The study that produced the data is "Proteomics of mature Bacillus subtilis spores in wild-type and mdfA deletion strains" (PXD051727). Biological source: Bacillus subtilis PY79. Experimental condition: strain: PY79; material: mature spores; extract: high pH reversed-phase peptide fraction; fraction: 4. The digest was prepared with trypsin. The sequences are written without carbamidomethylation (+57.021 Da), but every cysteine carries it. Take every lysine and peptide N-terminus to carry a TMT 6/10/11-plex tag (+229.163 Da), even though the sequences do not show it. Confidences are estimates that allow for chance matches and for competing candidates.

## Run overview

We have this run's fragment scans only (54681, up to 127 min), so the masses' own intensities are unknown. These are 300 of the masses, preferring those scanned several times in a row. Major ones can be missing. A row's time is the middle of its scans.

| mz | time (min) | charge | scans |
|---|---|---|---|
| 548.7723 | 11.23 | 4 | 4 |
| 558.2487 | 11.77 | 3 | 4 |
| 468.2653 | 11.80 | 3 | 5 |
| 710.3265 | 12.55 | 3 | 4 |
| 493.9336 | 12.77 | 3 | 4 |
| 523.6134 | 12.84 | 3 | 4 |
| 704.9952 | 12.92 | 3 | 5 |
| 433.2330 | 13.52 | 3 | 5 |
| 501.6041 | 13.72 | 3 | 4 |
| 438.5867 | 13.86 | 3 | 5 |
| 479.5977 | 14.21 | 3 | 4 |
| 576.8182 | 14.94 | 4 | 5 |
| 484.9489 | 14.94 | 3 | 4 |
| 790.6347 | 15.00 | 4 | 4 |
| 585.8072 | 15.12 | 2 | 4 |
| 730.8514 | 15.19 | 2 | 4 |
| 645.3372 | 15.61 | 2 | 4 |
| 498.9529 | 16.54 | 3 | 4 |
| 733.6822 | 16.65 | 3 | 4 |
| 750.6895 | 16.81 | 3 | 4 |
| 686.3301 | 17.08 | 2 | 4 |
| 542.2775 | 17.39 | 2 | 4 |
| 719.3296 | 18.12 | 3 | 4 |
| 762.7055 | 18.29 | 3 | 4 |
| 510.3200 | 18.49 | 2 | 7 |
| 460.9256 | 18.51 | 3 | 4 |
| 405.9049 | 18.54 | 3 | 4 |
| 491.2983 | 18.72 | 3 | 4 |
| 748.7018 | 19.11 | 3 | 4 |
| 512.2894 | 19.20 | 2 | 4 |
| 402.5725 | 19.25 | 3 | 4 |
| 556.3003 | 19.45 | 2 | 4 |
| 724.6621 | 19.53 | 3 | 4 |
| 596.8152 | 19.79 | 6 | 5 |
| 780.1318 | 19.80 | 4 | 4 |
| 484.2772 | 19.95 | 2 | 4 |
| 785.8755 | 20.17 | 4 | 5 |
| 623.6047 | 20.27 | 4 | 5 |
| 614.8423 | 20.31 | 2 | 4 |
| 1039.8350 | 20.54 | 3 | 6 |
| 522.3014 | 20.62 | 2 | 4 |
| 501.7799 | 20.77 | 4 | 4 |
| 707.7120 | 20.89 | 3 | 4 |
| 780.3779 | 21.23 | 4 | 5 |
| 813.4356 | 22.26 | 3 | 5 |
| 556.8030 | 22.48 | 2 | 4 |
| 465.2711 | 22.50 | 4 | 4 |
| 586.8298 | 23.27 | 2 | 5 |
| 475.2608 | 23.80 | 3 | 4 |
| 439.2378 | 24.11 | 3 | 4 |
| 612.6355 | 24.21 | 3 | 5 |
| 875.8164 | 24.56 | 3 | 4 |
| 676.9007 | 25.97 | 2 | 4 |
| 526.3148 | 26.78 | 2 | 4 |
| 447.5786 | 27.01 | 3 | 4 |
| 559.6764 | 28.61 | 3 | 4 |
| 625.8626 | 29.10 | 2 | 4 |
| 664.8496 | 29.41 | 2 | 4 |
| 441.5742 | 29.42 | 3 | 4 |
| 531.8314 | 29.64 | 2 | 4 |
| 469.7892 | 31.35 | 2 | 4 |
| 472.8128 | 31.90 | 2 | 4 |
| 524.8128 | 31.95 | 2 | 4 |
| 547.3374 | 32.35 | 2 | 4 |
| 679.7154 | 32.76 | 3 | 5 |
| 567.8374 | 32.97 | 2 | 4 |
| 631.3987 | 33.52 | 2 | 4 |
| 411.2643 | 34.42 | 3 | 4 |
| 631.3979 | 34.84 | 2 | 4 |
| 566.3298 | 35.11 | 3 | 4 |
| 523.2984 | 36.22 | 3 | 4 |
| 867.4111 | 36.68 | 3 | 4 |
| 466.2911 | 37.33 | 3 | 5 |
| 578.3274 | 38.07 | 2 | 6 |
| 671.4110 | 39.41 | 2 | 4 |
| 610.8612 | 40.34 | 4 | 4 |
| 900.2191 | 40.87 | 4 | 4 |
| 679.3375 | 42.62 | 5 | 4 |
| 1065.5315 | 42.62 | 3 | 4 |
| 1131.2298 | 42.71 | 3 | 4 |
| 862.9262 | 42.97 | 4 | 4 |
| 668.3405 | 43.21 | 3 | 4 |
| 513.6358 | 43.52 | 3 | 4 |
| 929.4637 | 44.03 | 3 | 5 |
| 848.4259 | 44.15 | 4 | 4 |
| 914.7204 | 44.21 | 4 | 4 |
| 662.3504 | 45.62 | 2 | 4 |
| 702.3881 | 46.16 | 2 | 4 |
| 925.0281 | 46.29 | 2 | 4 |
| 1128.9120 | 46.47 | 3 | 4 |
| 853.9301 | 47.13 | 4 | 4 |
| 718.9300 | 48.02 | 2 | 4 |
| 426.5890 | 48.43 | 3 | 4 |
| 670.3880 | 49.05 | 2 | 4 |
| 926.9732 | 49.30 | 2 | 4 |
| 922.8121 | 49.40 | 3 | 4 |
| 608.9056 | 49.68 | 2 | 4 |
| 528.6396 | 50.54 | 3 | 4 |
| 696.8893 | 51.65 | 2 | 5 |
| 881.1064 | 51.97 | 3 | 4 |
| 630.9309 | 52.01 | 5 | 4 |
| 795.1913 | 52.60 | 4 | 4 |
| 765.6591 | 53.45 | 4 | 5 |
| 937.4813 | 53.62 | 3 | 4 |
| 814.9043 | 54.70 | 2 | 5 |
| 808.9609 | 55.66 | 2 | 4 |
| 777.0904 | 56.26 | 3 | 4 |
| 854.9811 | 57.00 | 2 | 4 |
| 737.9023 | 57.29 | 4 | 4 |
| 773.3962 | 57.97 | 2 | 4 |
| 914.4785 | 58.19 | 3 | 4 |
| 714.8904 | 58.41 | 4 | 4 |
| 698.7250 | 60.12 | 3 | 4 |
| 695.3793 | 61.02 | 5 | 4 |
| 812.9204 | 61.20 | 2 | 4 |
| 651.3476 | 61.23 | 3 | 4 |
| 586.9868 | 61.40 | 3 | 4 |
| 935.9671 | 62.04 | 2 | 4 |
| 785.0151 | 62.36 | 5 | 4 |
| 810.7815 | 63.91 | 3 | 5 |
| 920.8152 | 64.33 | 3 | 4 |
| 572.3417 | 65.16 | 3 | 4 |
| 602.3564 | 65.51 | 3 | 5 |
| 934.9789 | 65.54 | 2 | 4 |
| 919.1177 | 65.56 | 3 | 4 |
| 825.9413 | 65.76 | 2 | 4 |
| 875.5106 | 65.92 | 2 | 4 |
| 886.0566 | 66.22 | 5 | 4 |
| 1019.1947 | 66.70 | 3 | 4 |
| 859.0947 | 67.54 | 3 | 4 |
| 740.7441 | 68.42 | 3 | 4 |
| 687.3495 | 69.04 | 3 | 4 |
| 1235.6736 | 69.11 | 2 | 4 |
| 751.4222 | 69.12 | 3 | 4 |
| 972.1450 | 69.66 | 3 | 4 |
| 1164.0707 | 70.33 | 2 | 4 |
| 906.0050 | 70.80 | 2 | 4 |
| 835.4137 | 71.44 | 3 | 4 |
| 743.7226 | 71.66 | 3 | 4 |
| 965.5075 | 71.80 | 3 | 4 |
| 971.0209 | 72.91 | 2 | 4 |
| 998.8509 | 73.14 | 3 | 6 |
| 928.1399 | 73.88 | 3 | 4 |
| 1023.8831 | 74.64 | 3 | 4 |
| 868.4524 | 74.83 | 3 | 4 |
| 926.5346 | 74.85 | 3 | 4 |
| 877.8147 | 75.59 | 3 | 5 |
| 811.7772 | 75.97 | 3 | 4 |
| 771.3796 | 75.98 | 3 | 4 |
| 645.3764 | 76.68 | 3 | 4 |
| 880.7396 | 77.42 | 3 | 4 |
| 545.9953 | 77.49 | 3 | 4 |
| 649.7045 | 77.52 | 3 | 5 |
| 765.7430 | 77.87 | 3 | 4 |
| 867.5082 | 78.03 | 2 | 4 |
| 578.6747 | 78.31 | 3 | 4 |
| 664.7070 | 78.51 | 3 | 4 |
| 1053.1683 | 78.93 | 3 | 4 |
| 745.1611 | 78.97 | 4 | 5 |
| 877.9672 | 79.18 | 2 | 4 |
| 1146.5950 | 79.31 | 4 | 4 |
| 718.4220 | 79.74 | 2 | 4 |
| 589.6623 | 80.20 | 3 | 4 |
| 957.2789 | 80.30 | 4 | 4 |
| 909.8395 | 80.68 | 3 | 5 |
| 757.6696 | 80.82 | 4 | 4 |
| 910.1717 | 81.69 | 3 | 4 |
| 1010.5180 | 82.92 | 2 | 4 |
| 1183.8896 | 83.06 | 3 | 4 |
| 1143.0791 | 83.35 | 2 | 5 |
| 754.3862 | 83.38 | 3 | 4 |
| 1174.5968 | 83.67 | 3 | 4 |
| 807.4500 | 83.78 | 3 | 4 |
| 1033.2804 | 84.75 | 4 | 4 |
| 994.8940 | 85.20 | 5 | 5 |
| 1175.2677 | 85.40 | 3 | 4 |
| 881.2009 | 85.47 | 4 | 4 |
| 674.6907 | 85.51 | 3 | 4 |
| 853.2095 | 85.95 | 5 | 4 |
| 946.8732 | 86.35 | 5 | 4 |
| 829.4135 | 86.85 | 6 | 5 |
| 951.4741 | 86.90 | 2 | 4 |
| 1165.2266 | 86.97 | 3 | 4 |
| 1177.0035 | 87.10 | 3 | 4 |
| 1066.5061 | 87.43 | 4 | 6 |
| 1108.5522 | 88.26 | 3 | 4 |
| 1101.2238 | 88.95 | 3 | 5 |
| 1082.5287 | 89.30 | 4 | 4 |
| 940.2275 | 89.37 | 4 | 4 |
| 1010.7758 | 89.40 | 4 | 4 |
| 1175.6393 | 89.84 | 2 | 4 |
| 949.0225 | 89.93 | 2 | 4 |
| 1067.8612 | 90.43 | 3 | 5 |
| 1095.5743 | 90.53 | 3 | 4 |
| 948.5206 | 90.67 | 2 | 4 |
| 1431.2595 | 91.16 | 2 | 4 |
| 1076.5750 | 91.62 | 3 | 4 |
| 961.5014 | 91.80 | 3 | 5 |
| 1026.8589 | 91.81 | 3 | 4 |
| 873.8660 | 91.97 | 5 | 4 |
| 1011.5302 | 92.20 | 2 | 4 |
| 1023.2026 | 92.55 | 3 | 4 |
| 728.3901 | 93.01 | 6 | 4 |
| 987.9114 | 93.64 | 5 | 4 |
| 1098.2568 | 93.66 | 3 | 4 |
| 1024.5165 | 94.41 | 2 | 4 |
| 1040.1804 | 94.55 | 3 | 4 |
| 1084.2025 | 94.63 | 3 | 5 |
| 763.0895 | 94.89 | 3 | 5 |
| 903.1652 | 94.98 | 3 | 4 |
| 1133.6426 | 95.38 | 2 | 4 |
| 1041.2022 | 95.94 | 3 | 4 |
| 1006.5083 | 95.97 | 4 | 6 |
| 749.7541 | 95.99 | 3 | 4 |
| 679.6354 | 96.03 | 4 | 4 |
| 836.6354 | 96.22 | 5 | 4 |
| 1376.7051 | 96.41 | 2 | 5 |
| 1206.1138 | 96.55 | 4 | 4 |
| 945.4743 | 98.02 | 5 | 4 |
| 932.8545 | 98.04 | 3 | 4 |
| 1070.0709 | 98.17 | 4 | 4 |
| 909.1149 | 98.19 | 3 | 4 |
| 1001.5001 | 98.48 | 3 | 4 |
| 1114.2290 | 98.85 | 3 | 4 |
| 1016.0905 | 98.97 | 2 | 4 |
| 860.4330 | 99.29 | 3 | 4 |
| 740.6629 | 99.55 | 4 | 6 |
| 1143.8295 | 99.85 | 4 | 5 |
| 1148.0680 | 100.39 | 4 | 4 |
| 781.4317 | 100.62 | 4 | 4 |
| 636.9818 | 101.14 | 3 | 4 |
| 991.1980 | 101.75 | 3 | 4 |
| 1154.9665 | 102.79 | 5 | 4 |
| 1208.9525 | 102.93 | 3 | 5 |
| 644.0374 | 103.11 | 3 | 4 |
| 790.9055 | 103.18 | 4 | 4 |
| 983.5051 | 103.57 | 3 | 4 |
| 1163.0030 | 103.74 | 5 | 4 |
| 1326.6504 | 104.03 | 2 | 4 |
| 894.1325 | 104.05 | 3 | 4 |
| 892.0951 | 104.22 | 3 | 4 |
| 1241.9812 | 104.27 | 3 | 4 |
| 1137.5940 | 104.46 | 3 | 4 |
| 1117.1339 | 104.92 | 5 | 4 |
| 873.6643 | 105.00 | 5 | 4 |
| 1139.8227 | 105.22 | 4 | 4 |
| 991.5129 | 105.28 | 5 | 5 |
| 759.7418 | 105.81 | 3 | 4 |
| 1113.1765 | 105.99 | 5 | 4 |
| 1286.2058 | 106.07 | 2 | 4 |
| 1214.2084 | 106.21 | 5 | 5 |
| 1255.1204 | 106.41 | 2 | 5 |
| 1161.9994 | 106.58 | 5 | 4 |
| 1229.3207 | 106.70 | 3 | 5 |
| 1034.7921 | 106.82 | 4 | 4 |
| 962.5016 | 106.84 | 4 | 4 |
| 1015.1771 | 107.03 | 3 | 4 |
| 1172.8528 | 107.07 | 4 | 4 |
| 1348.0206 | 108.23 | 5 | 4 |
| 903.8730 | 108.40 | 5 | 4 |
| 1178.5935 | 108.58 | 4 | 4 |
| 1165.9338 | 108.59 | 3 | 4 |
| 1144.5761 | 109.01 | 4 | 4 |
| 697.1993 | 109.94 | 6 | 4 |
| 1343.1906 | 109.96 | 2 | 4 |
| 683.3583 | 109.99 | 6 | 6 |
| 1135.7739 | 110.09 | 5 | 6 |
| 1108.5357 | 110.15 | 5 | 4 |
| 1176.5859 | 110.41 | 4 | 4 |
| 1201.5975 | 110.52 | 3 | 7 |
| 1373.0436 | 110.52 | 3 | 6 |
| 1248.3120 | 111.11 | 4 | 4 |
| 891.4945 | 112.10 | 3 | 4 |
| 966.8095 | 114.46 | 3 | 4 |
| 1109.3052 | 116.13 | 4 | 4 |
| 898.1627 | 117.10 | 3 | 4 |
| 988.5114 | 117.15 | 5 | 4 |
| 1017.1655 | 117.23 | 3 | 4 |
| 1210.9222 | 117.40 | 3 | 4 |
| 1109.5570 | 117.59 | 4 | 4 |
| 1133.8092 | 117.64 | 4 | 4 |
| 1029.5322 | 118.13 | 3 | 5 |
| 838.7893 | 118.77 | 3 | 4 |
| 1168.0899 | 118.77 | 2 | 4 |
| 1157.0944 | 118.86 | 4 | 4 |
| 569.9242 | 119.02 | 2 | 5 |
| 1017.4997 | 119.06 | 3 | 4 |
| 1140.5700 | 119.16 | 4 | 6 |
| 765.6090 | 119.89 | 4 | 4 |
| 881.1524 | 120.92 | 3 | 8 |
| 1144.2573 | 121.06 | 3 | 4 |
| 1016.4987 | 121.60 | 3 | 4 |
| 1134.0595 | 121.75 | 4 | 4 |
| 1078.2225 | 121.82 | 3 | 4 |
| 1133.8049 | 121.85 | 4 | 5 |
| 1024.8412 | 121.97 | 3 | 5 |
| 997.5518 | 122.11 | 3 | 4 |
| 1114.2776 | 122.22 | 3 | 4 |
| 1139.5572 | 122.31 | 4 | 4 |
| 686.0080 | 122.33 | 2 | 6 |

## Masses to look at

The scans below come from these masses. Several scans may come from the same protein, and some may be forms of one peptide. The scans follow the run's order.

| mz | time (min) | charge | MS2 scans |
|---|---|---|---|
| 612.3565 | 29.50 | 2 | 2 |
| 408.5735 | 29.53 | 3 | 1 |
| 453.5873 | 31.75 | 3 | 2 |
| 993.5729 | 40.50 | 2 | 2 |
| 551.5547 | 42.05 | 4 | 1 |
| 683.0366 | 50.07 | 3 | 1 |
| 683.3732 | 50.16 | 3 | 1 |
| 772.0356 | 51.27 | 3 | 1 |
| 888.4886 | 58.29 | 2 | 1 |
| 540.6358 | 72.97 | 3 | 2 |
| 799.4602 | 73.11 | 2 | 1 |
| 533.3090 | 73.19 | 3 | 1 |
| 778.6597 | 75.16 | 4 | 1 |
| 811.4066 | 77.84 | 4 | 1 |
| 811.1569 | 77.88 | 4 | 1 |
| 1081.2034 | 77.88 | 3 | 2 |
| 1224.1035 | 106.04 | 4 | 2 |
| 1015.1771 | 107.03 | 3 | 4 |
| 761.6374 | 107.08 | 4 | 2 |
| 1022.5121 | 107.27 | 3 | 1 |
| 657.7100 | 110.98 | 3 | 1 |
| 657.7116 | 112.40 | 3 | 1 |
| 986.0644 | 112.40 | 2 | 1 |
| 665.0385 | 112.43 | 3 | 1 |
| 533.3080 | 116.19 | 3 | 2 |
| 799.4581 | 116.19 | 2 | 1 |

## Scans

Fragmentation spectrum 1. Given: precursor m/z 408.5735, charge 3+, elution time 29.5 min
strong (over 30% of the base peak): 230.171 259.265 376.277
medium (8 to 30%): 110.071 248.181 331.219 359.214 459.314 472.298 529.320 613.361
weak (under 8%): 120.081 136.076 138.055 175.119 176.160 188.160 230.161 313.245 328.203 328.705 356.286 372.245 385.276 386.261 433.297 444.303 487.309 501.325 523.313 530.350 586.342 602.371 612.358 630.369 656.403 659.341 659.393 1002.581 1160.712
Best candidate: ELGTAM[Oxidation]K
Probability correct: 99%
Next best: none
From: Pyridoxal 5'-phosphate synthase subunit PdxS (pdxS, P37527)
Ion assignments: 230.171: intact tag | 331.219: a1 | 359.214: b1 | 376.277: y1 | 444.303: a2 | 459.314: y2-CH4SO | 472.298: b2 | 501.325: a3 | 523.313: y2 | 529.320: b3 | 530.350: y3-CH4SO | 602.371: a4 | 612.358: b4-H2O | 630.369: b4

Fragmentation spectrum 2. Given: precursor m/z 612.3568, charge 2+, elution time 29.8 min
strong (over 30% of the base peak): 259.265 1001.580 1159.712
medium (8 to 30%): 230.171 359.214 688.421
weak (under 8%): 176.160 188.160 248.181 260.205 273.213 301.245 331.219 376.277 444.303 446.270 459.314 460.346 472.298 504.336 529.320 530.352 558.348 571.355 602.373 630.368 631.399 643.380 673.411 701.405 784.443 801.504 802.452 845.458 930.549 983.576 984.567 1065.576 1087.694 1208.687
The same neutral mass as scan 1, at another charge and at about the same time. Shared peaks include scan 1's b1, b2, b3, b4 and y1.
Best candidate: ELGTAM[Oxidation]K
Probability correct: 90%
Next best: none
From: Pyridoxal 5'-phosphate synthase subunit PdxS (pdxS, P37527)
Ion assignments: 230.171: intact tag | 331.219: a1 | 359.214: b1 | 376.277: y1 | 444.303: a2 | 459.314: y2-CH4SO | 472.298: b2 | 529.320: b3 | 530.352: y3-CH4SO | 602.373: a4 | 630.368: b4 | 631.399: y4-CH4SO | 673.411: a5 | 688.421: y5-CH4SO | 701.405: b5 | 784.443: b6-CH4SO | 801.504: y6-CH4SO

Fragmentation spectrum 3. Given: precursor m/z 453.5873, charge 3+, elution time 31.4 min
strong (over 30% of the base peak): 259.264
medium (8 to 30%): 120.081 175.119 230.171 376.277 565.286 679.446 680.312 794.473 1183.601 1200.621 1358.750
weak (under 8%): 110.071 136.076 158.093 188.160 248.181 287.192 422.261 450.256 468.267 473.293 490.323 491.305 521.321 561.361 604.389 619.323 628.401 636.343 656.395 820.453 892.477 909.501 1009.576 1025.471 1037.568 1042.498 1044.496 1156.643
Best candidate: GYN[Deamidated]DKFR
Probability correct: 99%
Next best: none
From: Glycerol kinase (glpK, P18157)
Ion assignments: 120.081: imm(F) | 136.076: imm(Y) | 158.093: y1-NH3 | 175.119: y1 | 230.171: intact tag | 287.192: b1 | 422.261: a2 | 450.256: b2 | 565.286: b3 | 679.446: y3 | 680.312: b4 | 794.473: y4 | 892.477: y5-NH3 | 909.501: y5 | 1009.576: a5 | 1037.568: b5 | 1358.750: prec

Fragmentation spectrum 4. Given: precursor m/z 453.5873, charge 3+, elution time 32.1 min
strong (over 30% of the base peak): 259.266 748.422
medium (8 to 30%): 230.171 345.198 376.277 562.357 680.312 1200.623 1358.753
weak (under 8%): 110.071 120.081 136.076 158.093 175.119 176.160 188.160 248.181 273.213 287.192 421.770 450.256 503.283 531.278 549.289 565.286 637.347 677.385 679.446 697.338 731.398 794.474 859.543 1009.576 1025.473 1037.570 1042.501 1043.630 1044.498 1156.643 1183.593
The same precursor as scan 3. Shared peaks include scan 3's b1, b2, b3, b4, b5, y1, y3 and y4.
Best candidate: GYN[Deamidated]DKFR
Probability correct: 99%
Next best: none
From: Glycerol kinase (glpK, P18157)
Ion assignments: 120.081: imm(F) | 136.076: imm(Y) | 158.093: y1-NH3 | 175.119: y1 | 230.171: intact tag | 287.192: b1 | 450.256: b2 | 565.286: b3 | 679.446: y3 | 680.312: b4 | 794.474: y4 | 1009.576: a5 | 1037.570: b5 | 1358.753: prec

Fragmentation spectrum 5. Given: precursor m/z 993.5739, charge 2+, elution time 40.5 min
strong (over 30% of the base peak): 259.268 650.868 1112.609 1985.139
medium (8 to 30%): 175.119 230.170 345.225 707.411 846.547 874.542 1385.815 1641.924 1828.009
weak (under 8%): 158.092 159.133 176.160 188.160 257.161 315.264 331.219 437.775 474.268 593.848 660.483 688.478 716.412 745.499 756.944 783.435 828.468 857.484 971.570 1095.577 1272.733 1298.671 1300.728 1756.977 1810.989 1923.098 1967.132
Best candidate: TKGEPGTGNIVEAVR
Probability correct: 99%
Next best: none
From: Pyridoxal 5'-phosphate synthase subunit PdxS (pdxS, P37527)
Ion assignments: 158.092: y1-NH3 | 175.119: y1 | 230.170: intact tag | 257.161: y2-NH3 | 331.219: b1 | 345.225: y3 | 474.268: y4 | 593.848: b8^2 | 650.868: b9^2 | 660.483: a2 | 688.478: b2 | 707.411: b10^2 | 745.499: b3 | 756.944: b11^2 | 783.435: y7-NH3 | 828.468: y14^2 | 846.547: a4 | 857.484: y8 | 874.542: b4 | 1095.577: y11-NH3 | 1112.609: y11 | 1272.733: a9 | 1298.671: y13 | 1300.728: b9 | 1641.924: b12

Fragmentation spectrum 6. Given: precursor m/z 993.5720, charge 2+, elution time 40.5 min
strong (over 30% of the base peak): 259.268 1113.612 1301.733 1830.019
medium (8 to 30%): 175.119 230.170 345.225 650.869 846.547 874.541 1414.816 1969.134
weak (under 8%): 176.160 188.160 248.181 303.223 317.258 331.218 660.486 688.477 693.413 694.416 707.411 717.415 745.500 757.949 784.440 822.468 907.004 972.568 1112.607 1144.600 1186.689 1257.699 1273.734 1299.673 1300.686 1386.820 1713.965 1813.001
Same precursor as scan 5 and at about the same time. The peaks in common include scan 5's b2, b3, b4, b9^2, b10^2, y1, y3 and y11.
Best candidate: TKGEPGTGNIVEAVR
Probability correct: 99%
Next best: none
From: Pyridoxal 5'-phosphate synthase subunit PdxS (pdxS, P37527)
Ion assignments: 175.119: y1 | 230.170: intact tag | 303.223: a1 | 331.218: b1 | 345.225: y3 | 650.869: b9^2 | 660.486: a2 | 688.477: b2 | 707.411: b10^2 | 745.500: b3 | 846.547: a4 | 874.541: b4 | 1112.607: y11 | 1186.689: b8

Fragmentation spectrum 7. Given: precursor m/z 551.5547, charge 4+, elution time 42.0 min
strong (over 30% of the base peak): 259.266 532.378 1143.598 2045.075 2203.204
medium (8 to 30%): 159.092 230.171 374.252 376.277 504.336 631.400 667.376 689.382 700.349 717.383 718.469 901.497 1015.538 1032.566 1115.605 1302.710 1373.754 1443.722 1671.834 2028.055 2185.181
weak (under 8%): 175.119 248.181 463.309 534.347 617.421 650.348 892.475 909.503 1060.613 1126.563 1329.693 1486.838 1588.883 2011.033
Best candidate: DRSEIANQWNLDKR
Probability correct: 99%
Next best: none
From: Glycerol kinase (glpK, P18157)
Ion assignments: 159.092: imm(W) | 175.119: y1 | 230.171: intact tag | 532.378: y2 | 700.349: b4-NH3 | 901.497: b6 | 1015.538: b7 | 1060.613: y6 | 1115.605: a8 | 1126.563: b8-NH3 | 1143.598: b8 | 1302.710: y8 | 1373.754: y9 | 1443.722: b10 | 1486.838: y10 | 1671.834: b12 | 2203.204: prec

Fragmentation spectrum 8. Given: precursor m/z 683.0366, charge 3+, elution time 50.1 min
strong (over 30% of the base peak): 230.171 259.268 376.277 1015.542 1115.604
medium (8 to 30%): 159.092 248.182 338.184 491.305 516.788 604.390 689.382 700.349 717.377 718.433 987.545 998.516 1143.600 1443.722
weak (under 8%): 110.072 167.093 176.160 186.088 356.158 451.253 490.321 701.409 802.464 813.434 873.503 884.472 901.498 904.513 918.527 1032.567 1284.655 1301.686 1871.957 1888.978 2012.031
Relative to scan 7, this peptide measures about 156.10 Da lighter. The peaks in common include that scan's b6, b7, b8 and b10. Shifted by that mass: scan 7's y2 to 376.277 (y1 here), y6 to 904.513 (y5 here).
Best candidate: DRSEIANQWNLDK
Probability correct: 99%
Next best: none
From: Glycerol kinase (glpK, P18157)
Ion assignments: 159.092: imm(W) | 186.088: int(AN) | 230.171: intact tag | 376.277: y1 | 451.253: b6^2 | 491.305: y2 | 516.788: y6^2 | 604.390: y3 | 689.382: a4 | 700.349: b4-NH3 | 701.409: y4-NH3 | 717.377: b4 | 718.433: y4 | 813.434: b5-NH3 | 873.503: a6 | 884.472: b6-NH3 | 901.498: b6 | 904.513: y5 | 987.545: a7 | 998.516: b7-NH3 | 1015.542: b7 | 1032.567: y6 | 1115.604: a8 | 1143.600: b8 | 1443.722: b10

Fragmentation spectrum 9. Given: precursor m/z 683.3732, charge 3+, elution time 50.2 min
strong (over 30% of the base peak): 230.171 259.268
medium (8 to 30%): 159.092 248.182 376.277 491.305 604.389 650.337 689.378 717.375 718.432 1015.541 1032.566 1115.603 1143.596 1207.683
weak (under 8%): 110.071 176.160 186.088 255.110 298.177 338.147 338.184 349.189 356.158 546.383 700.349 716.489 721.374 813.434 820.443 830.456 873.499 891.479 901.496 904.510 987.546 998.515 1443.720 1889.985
Best candidate: DRSEIANQWNLDK picked at isotope +1
Probability correct: 99%
Next best: none
From: Glycerol kinase (glpK, P18157)
Ion assignments: 159.092: imm(W) | 230.171: intact tag | 376.277: y1 | 491.305: y2 | 604.389: y3 | 689.378: a4 | 700.349: b4-NH3 | 717.375: b4 | 718.432: y4 | 813.434: b5-NH3 | 830.456: b5 | 873.499: a6 | 901.496: b6 | 904.510: y5 | 987.546: a7 | 998.515: b7-NH3 | 1015.541: b7 | 1032.566: y6 | 1115.603: a8 | 1143.596: b8 | 1443.720: b10

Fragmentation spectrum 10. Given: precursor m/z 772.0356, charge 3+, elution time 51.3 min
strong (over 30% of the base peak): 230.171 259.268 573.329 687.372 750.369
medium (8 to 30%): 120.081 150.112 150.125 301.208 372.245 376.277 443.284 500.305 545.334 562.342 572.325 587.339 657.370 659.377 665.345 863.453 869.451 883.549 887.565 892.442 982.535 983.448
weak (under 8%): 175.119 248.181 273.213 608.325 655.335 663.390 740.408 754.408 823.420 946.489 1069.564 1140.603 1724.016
Best candidate: NTYGTGCFM[Oxidation]LM[Oxidation]NTGEK
Probability correct: 90%
Next best: none
From: Glycerol kinase (glpK, P18157)
Ion assignments: 120.081: imm(F) | 230.171: intact tag | 376.277: y1 | 562.342: y3 | 608.325: b3 | 663.390: y4 | 665.345: b4 | 823.420: b6 | 983.448: b7

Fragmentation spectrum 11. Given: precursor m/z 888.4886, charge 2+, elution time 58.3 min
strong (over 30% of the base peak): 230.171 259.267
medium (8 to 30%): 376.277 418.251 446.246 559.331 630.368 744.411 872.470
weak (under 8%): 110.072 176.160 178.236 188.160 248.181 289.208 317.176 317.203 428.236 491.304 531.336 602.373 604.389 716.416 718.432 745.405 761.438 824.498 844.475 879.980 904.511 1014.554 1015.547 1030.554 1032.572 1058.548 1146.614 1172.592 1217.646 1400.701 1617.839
Against scan 8, the neutral mass is about 271.13 Da lighter. Shared peaks include scan 8's y1, y2, y3, y4, y5 and y6. Shifted by that mass: scan 8's b4 to 446.246 (b2 here), b6 to 630.368 (b4 here), b7 to 744.411 (b5 here), b8 to 872.470 (b6 here), b10 to 1172.592 (b8 here).
Best candidate: SEIANQWNLDK
Probability correct: 99%
Next best: none
From: Glycerol kinase (glpK, P18157)
Ion assignments: 230.171: intact tag | 289.208: a1 | 317.203: b1 | 376.277: y1 | 418.251: a2 | 428.236: b2-H2O | 446.246: b2 | 491.304: y2 | 531.336: a3 | 559.331: b3 | 602.373: a4 | 604.389: y3 | 630.368: b4 | 716.416: a5 | 718.432: y4 | 744.411: b5 | 844.475: a6 | 872.470: b6 | 879.980: prec-NH3^2 | 904.511: y5 | 1014.554: y6-H2O | 1015.547: y6-NH3 | 1030.554: a7 | 1032.572: y6 | 1058.548: b7 | 1146.614: y7 | 1172.592: b8 | 1217.646: y8 | 1400.701: b10

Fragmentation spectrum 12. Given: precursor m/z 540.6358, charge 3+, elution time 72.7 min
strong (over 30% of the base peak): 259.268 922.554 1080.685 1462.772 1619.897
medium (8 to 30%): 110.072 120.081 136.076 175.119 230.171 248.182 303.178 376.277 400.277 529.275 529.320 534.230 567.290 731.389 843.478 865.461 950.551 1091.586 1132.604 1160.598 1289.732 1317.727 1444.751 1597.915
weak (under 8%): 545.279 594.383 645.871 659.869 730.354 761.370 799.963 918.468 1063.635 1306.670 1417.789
Best candidate: no peptide assigned

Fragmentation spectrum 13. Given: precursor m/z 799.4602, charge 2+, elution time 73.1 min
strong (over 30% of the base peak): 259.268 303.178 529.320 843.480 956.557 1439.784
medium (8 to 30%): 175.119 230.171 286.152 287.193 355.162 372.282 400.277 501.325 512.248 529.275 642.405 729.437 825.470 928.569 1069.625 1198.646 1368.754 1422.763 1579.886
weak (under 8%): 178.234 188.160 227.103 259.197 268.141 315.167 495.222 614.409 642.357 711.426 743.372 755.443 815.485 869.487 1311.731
Best candidate: GIEISNLLPEQR
Probability correct: 99%
Next best: none
From: Pyridoxal 5'-phosphate synthase subunit PdxS (pdxS, P37527)
Ion assignments: 175.119: y1 | 227.103: int(PE) | 230.171: intact tag | 259.197: a1 | 286.152: y2-NH3 | 287.193: b1 | 303.178: y2 | 315.167: int(ISN) | 355.162: int(PEQ) | 372.282: a2 | 400.277: b2 | 501.325: a3 | 512.248: y4-NH3 | 529.275: y4 | 529.320: b3 | 614.409: a4 | 642.357: y5 | 642.405: b4 | 711.426: b5-H2O | 729.437: b5 | 755.443: y6 | 815.485: a6 | 825.470: b6-H2O | 843.480: b6 | 869.487: y7 | 928.569: a7 | 956.557: b7 | 1198.646: y10 | 1311.731: y11

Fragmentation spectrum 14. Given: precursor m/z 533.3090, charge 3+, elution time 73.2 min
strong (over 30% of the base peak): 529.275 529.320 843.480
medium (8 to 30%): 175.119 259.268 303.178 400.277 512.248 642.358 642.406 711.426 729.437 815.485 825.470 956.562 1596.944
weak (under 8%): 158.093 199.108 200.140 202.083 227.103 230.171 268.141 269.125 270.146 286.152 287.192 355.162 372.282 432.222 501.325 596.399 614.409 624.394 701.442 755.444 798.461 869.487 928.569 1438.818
Same neutral mass as scan 13, at another charge and at about the same time. Shared peaks include scan 13's b6, b7, y1, y2, y4, y5, y6 and y7.
Best candidate: GIEISNLLPEQR
Probability correct: 99%
Next best: none
From: Pyridoxal 5'-phosphate synthase subunit PdxS (pdxS, P37527)
Ion assignments: 158.093: y1-NH3 | 175.119: y1 | 199.108: int(PE-CO) | 202.083: int(SN) | 227.103: int(PE) | 230.171: intact tag | 286.152: y2-NH3 | 287.192: b1 | 303.178: y2 | 355.162: int(PEQ) | 372.282: a2 | 400.277: b2 | 432.222: y3 | 501.325: a3 | 512.248: y4-NH3 | 529.275: y4 | 529.320: b3 | 614.409: a4 | 624.394: b4-H2O | 642.358: y5 | 642.406: b4 | 701.442: a5 | 711.426: b5-H2O | 729.437: b5 | 755.444: y6 | 815.485: a6 | 825.470: b6-H2O | 843.480: b6 | 869.487: y7 | 928.569: a7 | 956.562: b7

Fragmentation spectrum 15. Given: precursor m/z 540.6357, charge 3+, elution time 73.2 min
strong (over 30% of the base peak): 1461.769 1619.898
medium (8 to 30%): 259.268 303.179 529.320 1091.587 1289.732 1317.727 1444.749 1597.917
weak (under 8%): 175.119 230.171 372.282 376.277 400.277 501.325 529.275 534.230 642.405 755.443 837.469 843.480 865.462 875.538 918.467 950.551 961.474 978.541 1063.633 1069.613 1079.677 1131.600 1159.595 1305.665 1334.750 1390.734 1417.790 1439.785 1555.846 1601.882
Best candidate: unidentified

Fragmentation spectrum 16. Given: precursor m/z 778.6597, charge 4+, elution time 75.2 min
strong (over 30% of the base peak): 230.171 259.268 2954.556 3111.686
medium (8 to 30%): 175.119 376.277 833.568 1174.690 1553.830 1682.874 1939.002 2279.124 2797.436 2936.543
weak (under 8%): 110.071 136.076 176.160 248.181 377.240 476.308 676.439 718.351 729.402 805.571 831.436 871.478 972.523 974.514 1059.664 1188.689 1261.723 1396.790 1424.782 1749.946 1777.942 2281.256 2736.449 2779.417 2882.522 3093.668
Best candidate: ETTVVWDKDTGSPVYN[Deamidated]AIVWQSR picked at isotope +1
Probability correct: 30%
Next best: ETTVVWDKDTGSPVYNAIVWQ[Deamidated]SR picked at isotope +1 15%
From: Glycerol kinase (glpK, P18157), if the peptide is right
Ion assignments, assuming the first: 136.076: imm(Y) | 175.119: y1 | 230.171: intact tag | 974.514: y8 | 1749.946: a12 | 1777.942: b12 | 2936.543: b22

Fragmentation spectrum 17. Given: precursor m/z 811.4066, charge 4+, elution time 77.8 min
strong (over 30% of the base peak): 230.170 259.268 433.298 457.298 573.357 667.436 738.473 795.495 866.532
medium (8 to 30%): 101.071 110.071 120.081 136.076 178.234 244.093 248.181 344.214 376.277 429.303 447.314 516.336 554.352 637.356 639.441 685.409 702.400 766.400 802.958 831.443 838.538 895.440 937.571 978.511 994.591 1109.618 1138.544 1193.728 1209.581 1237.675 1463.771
Best candidate: NIPIAGAAGDQQSALFGQACFEEGM[Oxidation]GK picked at isotope +1
Probability correct: 95%
Next best: none
From: Glycerol kinase (glpK, P18157)
Ion assignments: 101.071: imm(Q) | 120.081: imm(F) | 230.170: intact tag | 244.093: int(DQ) | 344.214: b1 | 376.277: y1 | 429.303: a2 | 433.298: y2 | 457.298: b2 | 516.336: y3-CH4SO | 554.352: b3 | 573.357: y4-CH4SO | 637.356: y4 | 639.441: a4 | 667.436: b4 | 702.400: y5-CH4SO | 738.473: b5 | 766.400: y5 | 795.495: b6 | 831.443: y6-CH4SO | 838.538: a7 | 866.532: b7 | 895.440: y6 | 937.571: b8 | 978.511: y7-CH4SO | 994.591: b9 | 1109.618: b10 | 1138.544: y8-CH4SO | 1209.581: y9-CH4SO | 1237.675: b11

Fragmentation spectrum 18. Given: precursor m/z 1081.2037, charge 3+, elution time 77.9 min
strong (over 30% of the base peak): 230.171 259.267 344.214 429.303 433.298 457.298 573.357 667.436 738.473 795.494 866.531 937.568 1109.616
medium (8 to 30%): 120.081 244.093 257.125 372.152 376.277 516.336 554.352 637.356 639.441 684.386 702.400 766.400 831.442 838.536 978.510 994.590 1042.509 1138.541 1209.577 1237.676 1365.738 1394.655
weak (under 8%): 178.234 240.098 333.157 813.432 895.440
Best candidate: NIPIAGAAGDQQSALFGQACFEEGM[Oxidation]GK
Probability correct: 99%
Next best: none
From: Glycerol kinase (glpK, P18157)
Ion assignments: 120.081: imm(F) | 230.171: intact tag | 244.093: int(DQ) | 257.125: int(QQ) | 333.157: int(FGQ) | 344.214: b1 | 372.152: int(DQQ) | 376.277: y1 | 429.303: a2 | 433.298: y2 | 457.298: b2 | 516.336: y3-CH4SO | 554.352: b3 | 573.357: y4-CH4SO | 637.356: y4 | 639.441: a4 | 667.436: b4 | 702.400: y5-CH4SO | 738.473: b5 | 766.400: y5 | 795.494: b6 | 831.442: y6-CH4SO | 838.536: a7 | 866.531: b7 | 895.440: y6 | 937.568: b8 | 978.510: y7-CH4SO | 994.590: b9 | 1042.509: y7 | 1109.616: b10 | 1138.541: y8-CH4SO | 1209.577: y9-CH4SO | 1237.676: b11 | 1365.738: b12 | 1394.655: y11-CH4SO

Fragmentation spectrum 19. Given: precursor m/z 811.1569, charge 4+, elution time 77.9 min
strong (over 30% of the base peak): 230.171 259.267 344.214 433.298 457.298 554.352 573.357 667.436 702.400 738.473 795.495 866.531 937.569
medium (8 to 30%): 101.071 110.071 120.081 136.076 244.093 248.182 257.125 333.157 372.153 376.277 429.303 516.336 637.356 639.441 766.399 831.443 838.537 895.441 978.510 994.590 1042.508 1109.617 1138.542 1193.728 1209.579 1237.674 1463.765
The same neutral mass as scan 18, in a different charge state and at about the same time. Shared peaks include that scan's b10, b11, y1, y2, y4, y5, y6 and y7.
Best candidate: NIPIAGAAGDQQSALFGQACFEEGM[Oxidation]GK
Probability correct: 99%
Next best: none
From: Glycerol kinase (glpK, P18157)
Ion assignments: 101.071: imm(Q) | 120.081: imm(F) | 230.171: intact tag | 244.093: int(DQ) | 257.125: int(QQ) | 333.157: int(FGQ) | 344.214: b1 | 372.153: int(DQQ) | 376.277: y1 | 429.303: a2 | 433.298: y2 | 457.298: b2 | 516.336: y3-CH4SO | 554.352: b3 | 573.357: y4-CH4SO | 637.356: y4 | 639.441: a4 | 667.436: b4 | 702.400: y5-CH4SO | 738.473: b5 | 766.399: y5 | 795.495: b6 | 831.443: y6-CH4SO | 838.537: a7 | 866.531: b7 | 895.441: y6 | 937.569: b8 | 978.510: y7-CH4SO | 994.590: b9 | 1042.508: y7 | 1109.617: b10 | 1138.542: y8-CH4SO | 1209.579: y9-CH4SO | 1237.674: b11

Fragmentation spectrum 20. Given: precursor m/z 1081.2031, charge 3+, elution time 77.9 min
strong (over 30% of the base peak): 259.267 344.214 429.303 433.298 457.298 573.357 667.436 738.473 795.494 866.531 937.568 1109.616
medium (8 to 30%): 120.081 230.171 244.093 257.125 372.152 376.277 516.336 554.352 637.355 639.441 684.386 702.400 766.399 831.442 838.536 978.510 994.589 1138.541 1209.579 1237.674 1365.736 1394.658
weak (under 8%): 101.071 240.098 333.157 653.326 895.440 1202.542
Same precursor as scan 18 and at about the same time. The peaks in common include that scan's b10, b11, b12, y1, y2, y4, y5 and y6.
Best candidate: NIPIAGAAGDQQSALFGQACFEEGM[Oxidation]GK
Probability correct: 99%
Next best: none
From: Glycerol kinase (glpK, P18157)
Ion assignments: 101.071: imm(Q) | 120.081: imm(F) | 230.171: intact tag | 244.093: int(DQ) | 257.125: int(QQ) | 333.157: int(FGQ) | 344.214: b1 | 372.152: int(DQQ) | 376.277: y1 | 429.303: a2 | 433.298: y2 | 457.298: b2 | 516.336: y3-CH4SO | 554.352: b3 | 573.357: y4-CH4SO | 637.355: y4 | 639.441: a4 | 667.436: b4 | 702.400: y5-CH4SO | 738.473: b5 | 766.399: y5 | 795.494: b6 | 831.442: y6-CH4SO | 838.536: a7 | 866.531: b7 | 895.440: y6 | 937.568: b8 | 978.510: y7-CH4SO | 994.589: b9 | 1109.616: b10 | 1138.541: y8-CH4SO | 1202.542: y8 | 1209.579: y9-CH4SO | 1237.674: b11 | 1365.736: b12 | 1394.658: y11-CH4SO

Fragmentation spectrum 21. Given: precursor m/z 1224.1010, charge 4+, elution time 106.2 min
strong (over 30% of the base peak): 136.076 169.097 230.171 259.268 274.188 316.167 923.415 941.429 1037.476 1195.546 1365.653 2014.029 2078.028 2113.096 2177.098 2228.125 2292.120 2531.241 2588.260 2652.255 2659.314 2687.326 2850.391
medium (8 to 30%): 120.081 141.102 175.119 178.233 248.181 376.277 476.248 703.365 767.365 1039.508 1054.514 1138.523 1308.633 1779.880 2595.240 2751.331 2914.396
Best candidate: M[Oxidation]FQDSSLSESYAEKVDSTDGVYVVPAFVGLGTPYWDSDVR picked at isotope +2
Probability correct: 90%
Next best: none
From: Glycerol kinase (glpK, P18157)
Ion assignments: 120.081: imm(F) | 136.076: imm(Y) | 141.102: int(PA-CO) | 169.097: int(PA) | 175.119: y1 | 230.171: intact tag | 274.188: y2 | 316.167: int(PAF) | 476.248: y4 | 703.365: b4-CH4SO | 767.365: b4 | 923.415: b6-H2O | 941.429: b6 | 1037.476: y8 | 1039.508: b14^2 | 1054.514: b7 | 1138.523: y9 | 1195.546: y10 | 1308.633: y11 | 1365.653: y12 | 1779.880: y16 | 2014.029: b14-CH4SO | 2078.028: b14 | 2113.096: b15-CH4SO | 2177.098: b15 | 2228.125: b16-CH4SO | 2292.120: b16 | 2531.241: b19-CH4SO | 2588.260: b20-CH4SO | 2595.240: b19 | 2652.255: b20 | 2687.326: b21-CH4SO | 2751.331: b21 | 2850.391: b22-CH4SO | 2914.396: b22

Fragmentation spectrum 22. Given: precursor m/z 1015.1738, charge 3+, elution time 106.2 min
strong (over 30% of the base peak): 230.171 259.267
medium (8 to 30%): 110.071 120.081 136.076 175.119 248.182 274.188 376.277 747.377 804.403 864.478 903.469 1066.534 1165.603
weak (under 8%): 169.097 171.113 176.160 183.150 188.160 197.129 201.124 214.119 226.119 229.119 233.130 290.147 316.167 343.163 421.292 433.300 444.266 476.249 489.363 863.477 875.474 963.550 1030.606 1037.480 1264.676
Best candidate: VDSTDGVYVVPAFVGLGTPYWDSDVR
Probability correct: 90%
Next best: none
From: Glycerol kinase (glpK, P18157)
Ion assignments: 120.081: imm(F) | 136.076: imm(Y) | 175.119: y1 | 230.171: intact tag | 274.188: y2 | 316.167: int(PAF) | 444.266: b2 | 476.249: y4 | 747.377: b5 | 804.403: b6 | 875.474: a7 | 903.469: b7 | 1037.480: y8 | 1066.534: b8 | 1165.603: b9 | 1264.676: b10

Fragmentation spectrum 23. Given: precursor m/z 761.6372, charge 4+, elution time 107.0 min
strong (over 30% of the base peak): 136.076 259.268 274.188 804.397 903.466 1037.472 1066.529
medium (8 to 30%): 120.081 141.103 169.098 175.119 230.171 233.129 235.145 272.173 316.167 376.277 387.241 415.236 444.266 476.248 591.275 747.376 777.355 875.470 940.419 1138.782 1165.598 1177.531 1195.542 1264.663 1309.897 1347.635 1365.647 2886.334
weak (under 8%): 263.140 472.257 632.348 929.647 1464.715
The same neutral mass as scan 22, in a different charge state. Recurring here: that scan's b7, b8, b9, b10, y1, y2, y4 and y8.
Best candidate: VDSTDGVYVVPAFVGLGTPYWDSDVR
Probability correct: 99%
Next best: none
From: Glycerol kinase (glpK, P18157)
Ion assignments: 120.081: imm(F) | 136.076: imm(Y) | 141.103: int(PA-CO) | 169.098: int(PA) | 175.119: y1 | 230.171: intact tag | 235.145: int(VY-CO) | 263.140: int(VY) | 274.188: y2 | 316.167: int(PAF) | 415.236: int(VPAF) | 444.266: b2 | 472.257: int(PAFVG) | 476.248: y4 | 591.275: y5 | 632.348: b4 | 747.376: b5 | 777.355: y6 | 804.397: b6 | 875.470: a7 | 903.466: b7 | 940.419: y7 | 1037.472: y8 | 1066.529: b8 | 1165.598: b9 | 1177.531: y10-H2O | 1195.542: y10 | 1264.663: b10 | 1347.635: y12-H2O | 1365.647: y12 | 1464.715: y13

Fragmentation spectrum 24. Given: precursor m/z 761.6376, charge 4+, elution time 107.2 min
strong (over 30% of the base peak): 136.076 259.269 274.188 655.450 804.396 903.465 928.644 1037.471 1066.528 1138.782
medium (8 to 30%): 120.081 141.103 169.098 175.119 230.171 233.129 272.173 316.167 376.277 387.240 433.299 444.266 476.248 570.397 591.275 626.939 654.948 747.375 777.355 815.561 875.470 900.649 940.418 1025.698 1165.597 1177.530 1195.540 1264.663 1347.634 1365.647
The same precursor as scan 23 and at about the same time. The peaks in common include scan 23's y2, y4, y5, y6, y7, y8, y10 and y12.
Best candidate: VDSTDGVYVVPAFVGLGTPYWDSDVR
Probability correct: 99%
Next best: none
From: Glycerol kinase (glpK, P18157)
Ion assignments: 120.081: imm(F) | 136.076: imm(Y) | 141.103: int(PA-CO) | 169.098: int(PA) | 175.119: y1 | 230.171: intact tag | 274.188: y2 | 316.167: int(PAF) | 444.266: b2 | 476.248: y4 | 591.275: y5 | 747.375: b5 | 777.355: y6 | 804.396: b6 | 875.470: a7 | 903.465: b7 | 940.418: y7 | 1037.471: y8 | 1066.528: b8 | 1165.597: b9 | 1177.530: y10-H2O | 1195.540: y10 | 1264.663: b10 | 1347.634: y12-H2O | 1365.647: y12

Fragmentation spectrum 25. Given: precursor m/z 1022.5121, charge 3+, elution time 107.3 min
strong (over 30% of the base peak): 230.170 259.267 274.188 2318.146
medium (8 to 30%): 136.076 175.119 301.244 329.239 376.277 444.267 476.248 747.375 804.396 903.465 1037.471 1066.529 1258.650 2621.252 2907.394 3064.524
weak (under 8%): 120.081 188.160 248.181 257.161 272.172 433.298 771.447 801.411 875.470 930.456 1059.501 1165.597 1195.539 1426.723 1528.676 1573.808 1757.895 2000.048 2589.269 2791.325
Best candidate: unidentified

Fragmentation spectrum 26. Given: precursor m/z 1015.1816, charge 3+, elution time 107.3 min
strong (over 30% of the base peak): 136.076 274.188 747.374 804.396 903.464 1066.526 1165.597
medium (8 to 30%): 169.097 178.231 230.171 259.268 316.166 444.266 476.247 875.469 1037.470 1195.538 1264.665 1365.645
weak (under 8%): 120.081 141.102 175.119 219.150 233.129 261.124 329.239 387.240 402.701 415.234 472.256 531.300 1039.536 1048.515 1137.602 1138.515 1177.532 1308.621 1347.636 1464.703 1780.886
The same neutral mass as scan 24, in a different charge state and at about the same time. The peaks in common include scan 24's b9, b10, y1, y2, y4, y8, y10 and y12.
Best candidate: VDSTDGVYVVPAFVGLGTPYWDSDVR
Probability correct: 99%
Next best: none
From: Glycerol kinase (glpK, P18157)
Ion assignments: 120.081: imm(F) | 136.076: imm(Y) | 141.102: int(PA-CO) | 169.097: int(PA) | 175.119: y1 | 230.171: intact tag | 233.129: int(PY-CO) | 261.124: int(PY) | 274.188: y2 | 316.166: int(PAF) | 329.239: b1 | 415.234: int(VPAF) | 444.266: b2 | 472.256: int(PAFVG) | 476.247: y4 | 531.300: b3 | 747.374: b5 | 804.396: b6 | 875.469: a7 | 903.464: b7 | 1037.470: y8 | 1048.515: b8-H2O | 1066.526: b8 | 1137.602: a9 | 1138.515: y9 | 1165.597: b9 | 1177.532: y10-H2O | 1195.538: y10 | 1264.665: b10 | 1308.621: y11 | 1347.636: y12-H2O | 1365.645: y12 | 1464.703: y13

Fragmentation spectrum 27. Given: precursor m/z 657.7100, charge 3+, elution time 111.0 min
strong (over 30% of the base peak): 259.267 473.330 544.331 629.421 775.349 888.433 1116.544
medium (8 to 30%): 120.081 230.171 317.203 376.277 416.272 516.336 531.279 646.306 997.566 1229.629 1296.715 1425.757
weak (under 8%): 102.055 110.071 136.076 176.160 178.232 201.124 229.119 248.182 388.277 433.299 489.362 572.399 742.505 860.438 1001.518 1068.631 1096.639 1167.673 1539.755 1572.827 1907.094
Best candidate: WDDELLDILGVPK
Probability correct: 99%
Next best: none
From: Glycerol kinase (glpK, P18157)
Ion assignments: 102.055: imm(E) | 201.124: int(LD-CO) | 229.119: int(LD) | 230.171: intact tag | 376.277: y1 | 473.330: y2 | 531.279: b2 | 572.399: y3 | 629.421: y4 | 646.306: b3 | 742.505: y5 | 775.349: b4 | 860.438: a5 | 888.433: b5 | 1001.518: b6 | 1116.544: b7 | 1229.629: b8

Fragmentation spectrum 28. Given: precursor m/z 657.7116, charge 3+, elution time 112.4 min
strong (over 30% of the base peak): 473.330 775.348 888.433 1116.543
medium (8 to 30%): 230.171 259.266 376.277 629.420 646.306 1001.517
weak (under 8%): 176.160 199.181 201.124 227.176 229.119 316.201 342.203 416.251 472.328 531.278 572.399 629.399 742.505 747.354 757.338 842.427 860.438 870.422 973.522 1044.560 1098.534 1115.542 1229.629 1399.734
The same precursor as scan 27. The peaks in common include that scan's b6, b7, b8, y1, y2, y3, y4 and y5.
Best candidate: WDDELLDILGVPK
Probability correct: 99%
Next best: none
From: Glycerol kinase (glpK, P18157)
Ion assignments: 199.181: int(LL-CO) | 201.124: int(LD-CO) | 227.176: int(LL) | 229.119: int(LD) | 230.171: intact tag | 342.203: int(LLD) | 376.277: y1 | 416.251: b1 | 473.330: y2 | 531.278: b2 | 572.399: y3 | 629.420: y4 | 646.306: b3 | 742.505: y5 | 747.354: a4 | 757.338: b4-H2O | 775.348: b4 | 860.438: a5 | 870.422: b5-H2O | 888.433: b5 | 973.522: a6 | 1001.517: b6 | 1098.534: b7-H2O | 1116.543: b7 | 1229.629: b8 | 1399.734: b10

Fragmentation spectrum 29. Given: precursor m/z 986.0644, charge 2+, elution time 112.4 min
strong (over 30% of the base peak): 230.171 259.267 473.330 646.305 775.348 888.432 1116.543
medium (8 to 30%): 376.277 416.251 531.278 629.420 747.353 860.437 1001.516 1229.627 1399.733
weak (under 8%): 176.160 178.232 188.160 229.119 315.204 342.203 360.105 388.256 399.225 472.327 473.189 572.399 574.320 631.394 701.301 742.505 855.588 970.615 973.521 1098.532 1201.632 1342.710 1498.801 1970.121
The same neutral mass as scan 28, at another charge and at about the same time. The peaks in common include scan 28's b7, b8, b10, y1, y2, y3, y4 and y5.
Best candidate: WDDELLDILGVPK
Probability correct: 99%
Next best: none
From: Glycerol kinase (glpK, P18157)
Ion assignments: 229.119: int(LD) | 230.171: intact tag | 342.203: int(LLD) | 360.105: int(DDE) | 376.277: y1 | 388.256: a1 | 399.225: int(DILG) | 416.251: b1 | 473.189: int(DDEL) | 473.330: y2 | 531.278: b2 | 572.399: y3 | 629.420: y4 | 646.305: b3 | 742.505: y5 | 747.353: a4 | 775.348: b4 | 855.588: y6 | 860.437: a5 | 888.432: b5 | 970.615: y7 | 973.521: a6 | 1001.516: b6 | 1098.532: b7-H2O | 1116.543: b7 | 1201.632: a8 | 1229.627: b8 | 1342.710: b9 | 1399.733: b10 | 1498.801: b11

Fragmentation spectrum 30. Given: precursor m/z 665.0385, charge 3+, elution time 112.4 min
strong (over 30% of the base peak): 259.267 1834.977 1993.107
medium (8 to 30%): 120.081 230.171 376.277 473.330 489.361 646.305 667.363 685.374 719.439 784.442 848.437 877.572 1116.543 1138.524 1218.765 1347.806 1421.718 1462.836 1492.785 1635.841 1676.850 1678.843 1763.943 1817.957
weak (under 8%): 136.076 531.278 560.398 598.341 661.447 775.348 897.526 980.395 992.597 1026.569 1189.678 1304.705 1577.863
Against scan 29, this peptide measures about 21.98 Da heavier. Shared peaks include that scan's b2, b3, b4, y1 and y2. Moved by the same mass: scan 29's b7 to 1138.524, b10 to 1421.718, y7 to 992.597.
Best candidate: WDDELLDILGVPK + a sodium ion in place of a proton (+21.982 Da) (site open)
Probability correct: 90%
Next best: none
From: Glycerol kinase (glpK, P18157)
Ion assignments: 230.171: intact tag | 376.277: y1 | 473.330: y2 | 531.278: b2 | 646.305: b3 | 775.348: b4 | 992.597: y7 | 1138.524: b7 | 1218.765: y9 | 1347.806: y10 | 1421.718: b10 | 1462.836: y11 | 1577.863: y12 | 1993.107: prec

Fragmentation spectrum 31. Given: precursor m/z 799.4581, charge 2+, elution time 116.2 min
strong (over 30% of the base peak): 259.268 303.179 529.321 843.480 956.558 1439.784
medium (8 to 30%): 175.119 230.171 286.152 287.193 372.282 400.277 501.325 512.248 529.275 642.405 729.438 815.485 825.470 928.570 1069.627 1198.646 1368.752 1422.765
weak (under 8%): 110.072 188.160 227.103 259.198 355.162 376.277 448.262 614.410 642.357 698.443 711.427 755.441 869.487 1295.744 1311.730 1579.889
Same neutral mass as scan 14, at another charge, but 43 min later. Recurring here: that scan's b6, b7, y1, y2, y4, y5, y6 and y7.
Best candidate: GIEISNLLPEQR
Probability correct: 99%
Next best: none
From: Pyridoxal 5'-phosphate synthase subunit PdxS (pdxS, P37527)
Ion assignments: 175.119: y1 | 227.103: int(PE) | 230.171: intact tag | 259.198: a1 | 286.152: y2-NH3 | 287.193: b1 | 303.179: y2 | 355.162: int(PEQ) | 372.282: a2 | 400.277: b2 | 501.325: a3 | 512.248: y4-NH3 | 529.275: y4 | 529.321: b3 | 614.410: a4 | 642.357: y5 | 642.405: b4 | 711.427: b5-H2O | 729.438: b5 | 755.441: y6 | 815.485: a6 | 825.470: b6-H2O | 843.480: b6 | 869.487: y7 | 928.570: a7 | 956.558: b7 | 1198.646: y10 | 1295.744: b10 | 1311.730: y11

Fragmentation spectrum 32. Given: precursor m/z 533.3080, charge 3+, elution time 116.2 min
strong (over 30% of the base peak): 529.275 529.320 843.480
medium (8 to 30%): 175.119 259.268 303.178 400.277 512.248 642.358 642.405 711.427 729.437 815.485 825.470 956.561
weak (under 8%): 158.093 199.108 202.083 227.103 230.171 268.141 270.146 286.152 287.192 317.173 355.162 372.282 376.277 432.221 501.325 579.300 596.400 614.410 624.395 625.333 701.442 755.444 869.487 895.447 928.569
Same neutral mass as scan 31, in a different charge state and at about the same time. Shared peaks include that scan's b6, b7, y1, y2, y4, y5, y6 and y7.
Best candidate: GIEISNLLPEQR
Probability correct: 99%
Next best: none
From: Pyridoxal 5'-phosphate synthase subunit PdxS (pdxS, P37527)
Ion assignments: 158.093: y1-NH3 | 175.119: y1 | 199.108: int(PE-CO) | 202.083: int(SN) | 227.103: int(PE) | 230.171: intact tag | 286.152: y2-NH3 | 287.192: b1 | 303.178: y2 | 355.162: int(PEQ) | 372.282: a2 | 400.277: b2 | 432.221: y3 | 501.325: a3 | 512.248: y4-NH3 | 529.275: y4 | 529.320: b3 | 614.410: a4 | 624.395: b4-H2O | 625.333: y5-NH3 | 642.358: y5 | 642.405: b4 | 701.442: a5 | 711.427: b5-H2O | 729.437: b5 | 755.444: y6 | 815.485: a6 | 825.470: b6-H2O | 843.480: b6 | 869.487: y7 | 928.569: a7 | 956.561: b7

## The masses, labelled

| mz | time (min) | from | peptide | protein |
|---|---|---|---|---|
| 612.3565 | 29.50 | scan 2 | ELGTAM[Oxidation]K | pdxS |
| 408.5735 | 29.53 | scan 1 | ELGTAM[Oxidation]K | pdxS |
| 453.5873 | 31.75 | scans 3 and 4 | GYN[Deamidated]DKFR | glpK |
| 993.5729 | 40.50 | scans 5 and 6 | TKGEPGTGNIVEAVR | pdxS |
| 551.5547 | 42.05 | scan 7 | DRSEIANQWNLDKR | glpK |
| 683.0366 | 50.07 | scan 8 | DRSEIANQWNLDK | glpK |
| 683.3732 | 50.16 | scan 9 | DRSEIANQWNLDK picked at isotope +1 | glpK |
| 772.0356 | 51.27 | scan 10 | NTYGTGCFM[Oxidation]LM[Oxidation]NTGEK | glpK |
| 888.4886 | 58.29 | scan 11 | SEIANQWNLDK | glpK |
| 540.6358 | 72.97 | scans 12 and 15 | unknown | - |
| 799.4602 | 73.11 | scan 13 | GIEISNLLPEQR | pdxS |
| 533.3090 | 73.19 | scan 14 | GIEISNLLPEQR | pdxS |
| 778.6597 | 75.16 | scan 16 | ETTVVWDKDTGSPVYN[Deamidated]AIVWQSR picked at isotope +1 (only a guess) | glpK, if the peptide is right |
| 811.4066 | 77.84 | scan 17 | NIPIAGAAGDQQSALFGQACFEEGM[Oxidation]GK picked at isotope +1 | glpK |
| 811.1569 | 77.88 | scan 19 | NIPIAGAAGDQQSALFGQACFEEGM[Oxidation]GK | glpK |
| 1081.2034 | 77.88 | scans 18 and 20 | NIPIAGAAGDQQSALFGQACFEEGM[Oxidation]GK | glpK |
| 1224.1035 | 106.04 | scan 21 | M[Oxidation]FQDSSLSESYAEKVDSTDGVYVVPAFVGLGTPYWDSDVR picked at isotope +2 | glpK |
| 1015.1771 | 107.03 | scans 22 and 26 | VDSTDGVYVVPAFVGLGTPYWDSDVR | glpK |
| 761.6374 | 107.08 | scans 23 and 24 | VDSTDGVYVVPAFVGLGTPYWDSDVR | glpK |
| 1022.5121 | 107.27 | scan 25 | unknown | - |
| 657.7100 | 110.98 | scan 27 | WDDELLDILGVPK | glpK |
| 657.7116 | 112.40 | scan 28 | WDDELLDILGVPK | glpK |
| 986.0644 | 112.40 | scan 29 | WDDELLDILGVPK | glpK |
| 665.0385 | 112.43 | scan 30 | WDDELLDILGVPK with a sodium ion in place of a proton (+21.982 Da) (unlocalised) | glpK |
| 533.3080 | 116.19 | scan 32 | GIEISNLLPEQR | pdxS |
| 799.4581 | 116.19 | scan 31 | GIEISNLLPEQR | pdxS |

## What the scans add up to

- Scans 1, 2, 5, 6, 13, 14, 31 and 32: 3 peptides of Pyridoxal 5'-phosphate synthase subunit PdxS (pdxS, P37527). These scans cover residues 148-162 and 270-288 of its 294 residues.
- Scans 3, 4, 7, 8, 9, 10, 11, 17, 18, 19, 20, 21, 22, 23, 24, 26, 27, 28, 29 and 30: 9 peptides of Glycerol kinase (glpK, P18157). These scans cover residues 118-124, 198-210, 235-277, 321-360 and 455-468 of its 496 residues. Scan 16 may belong here too.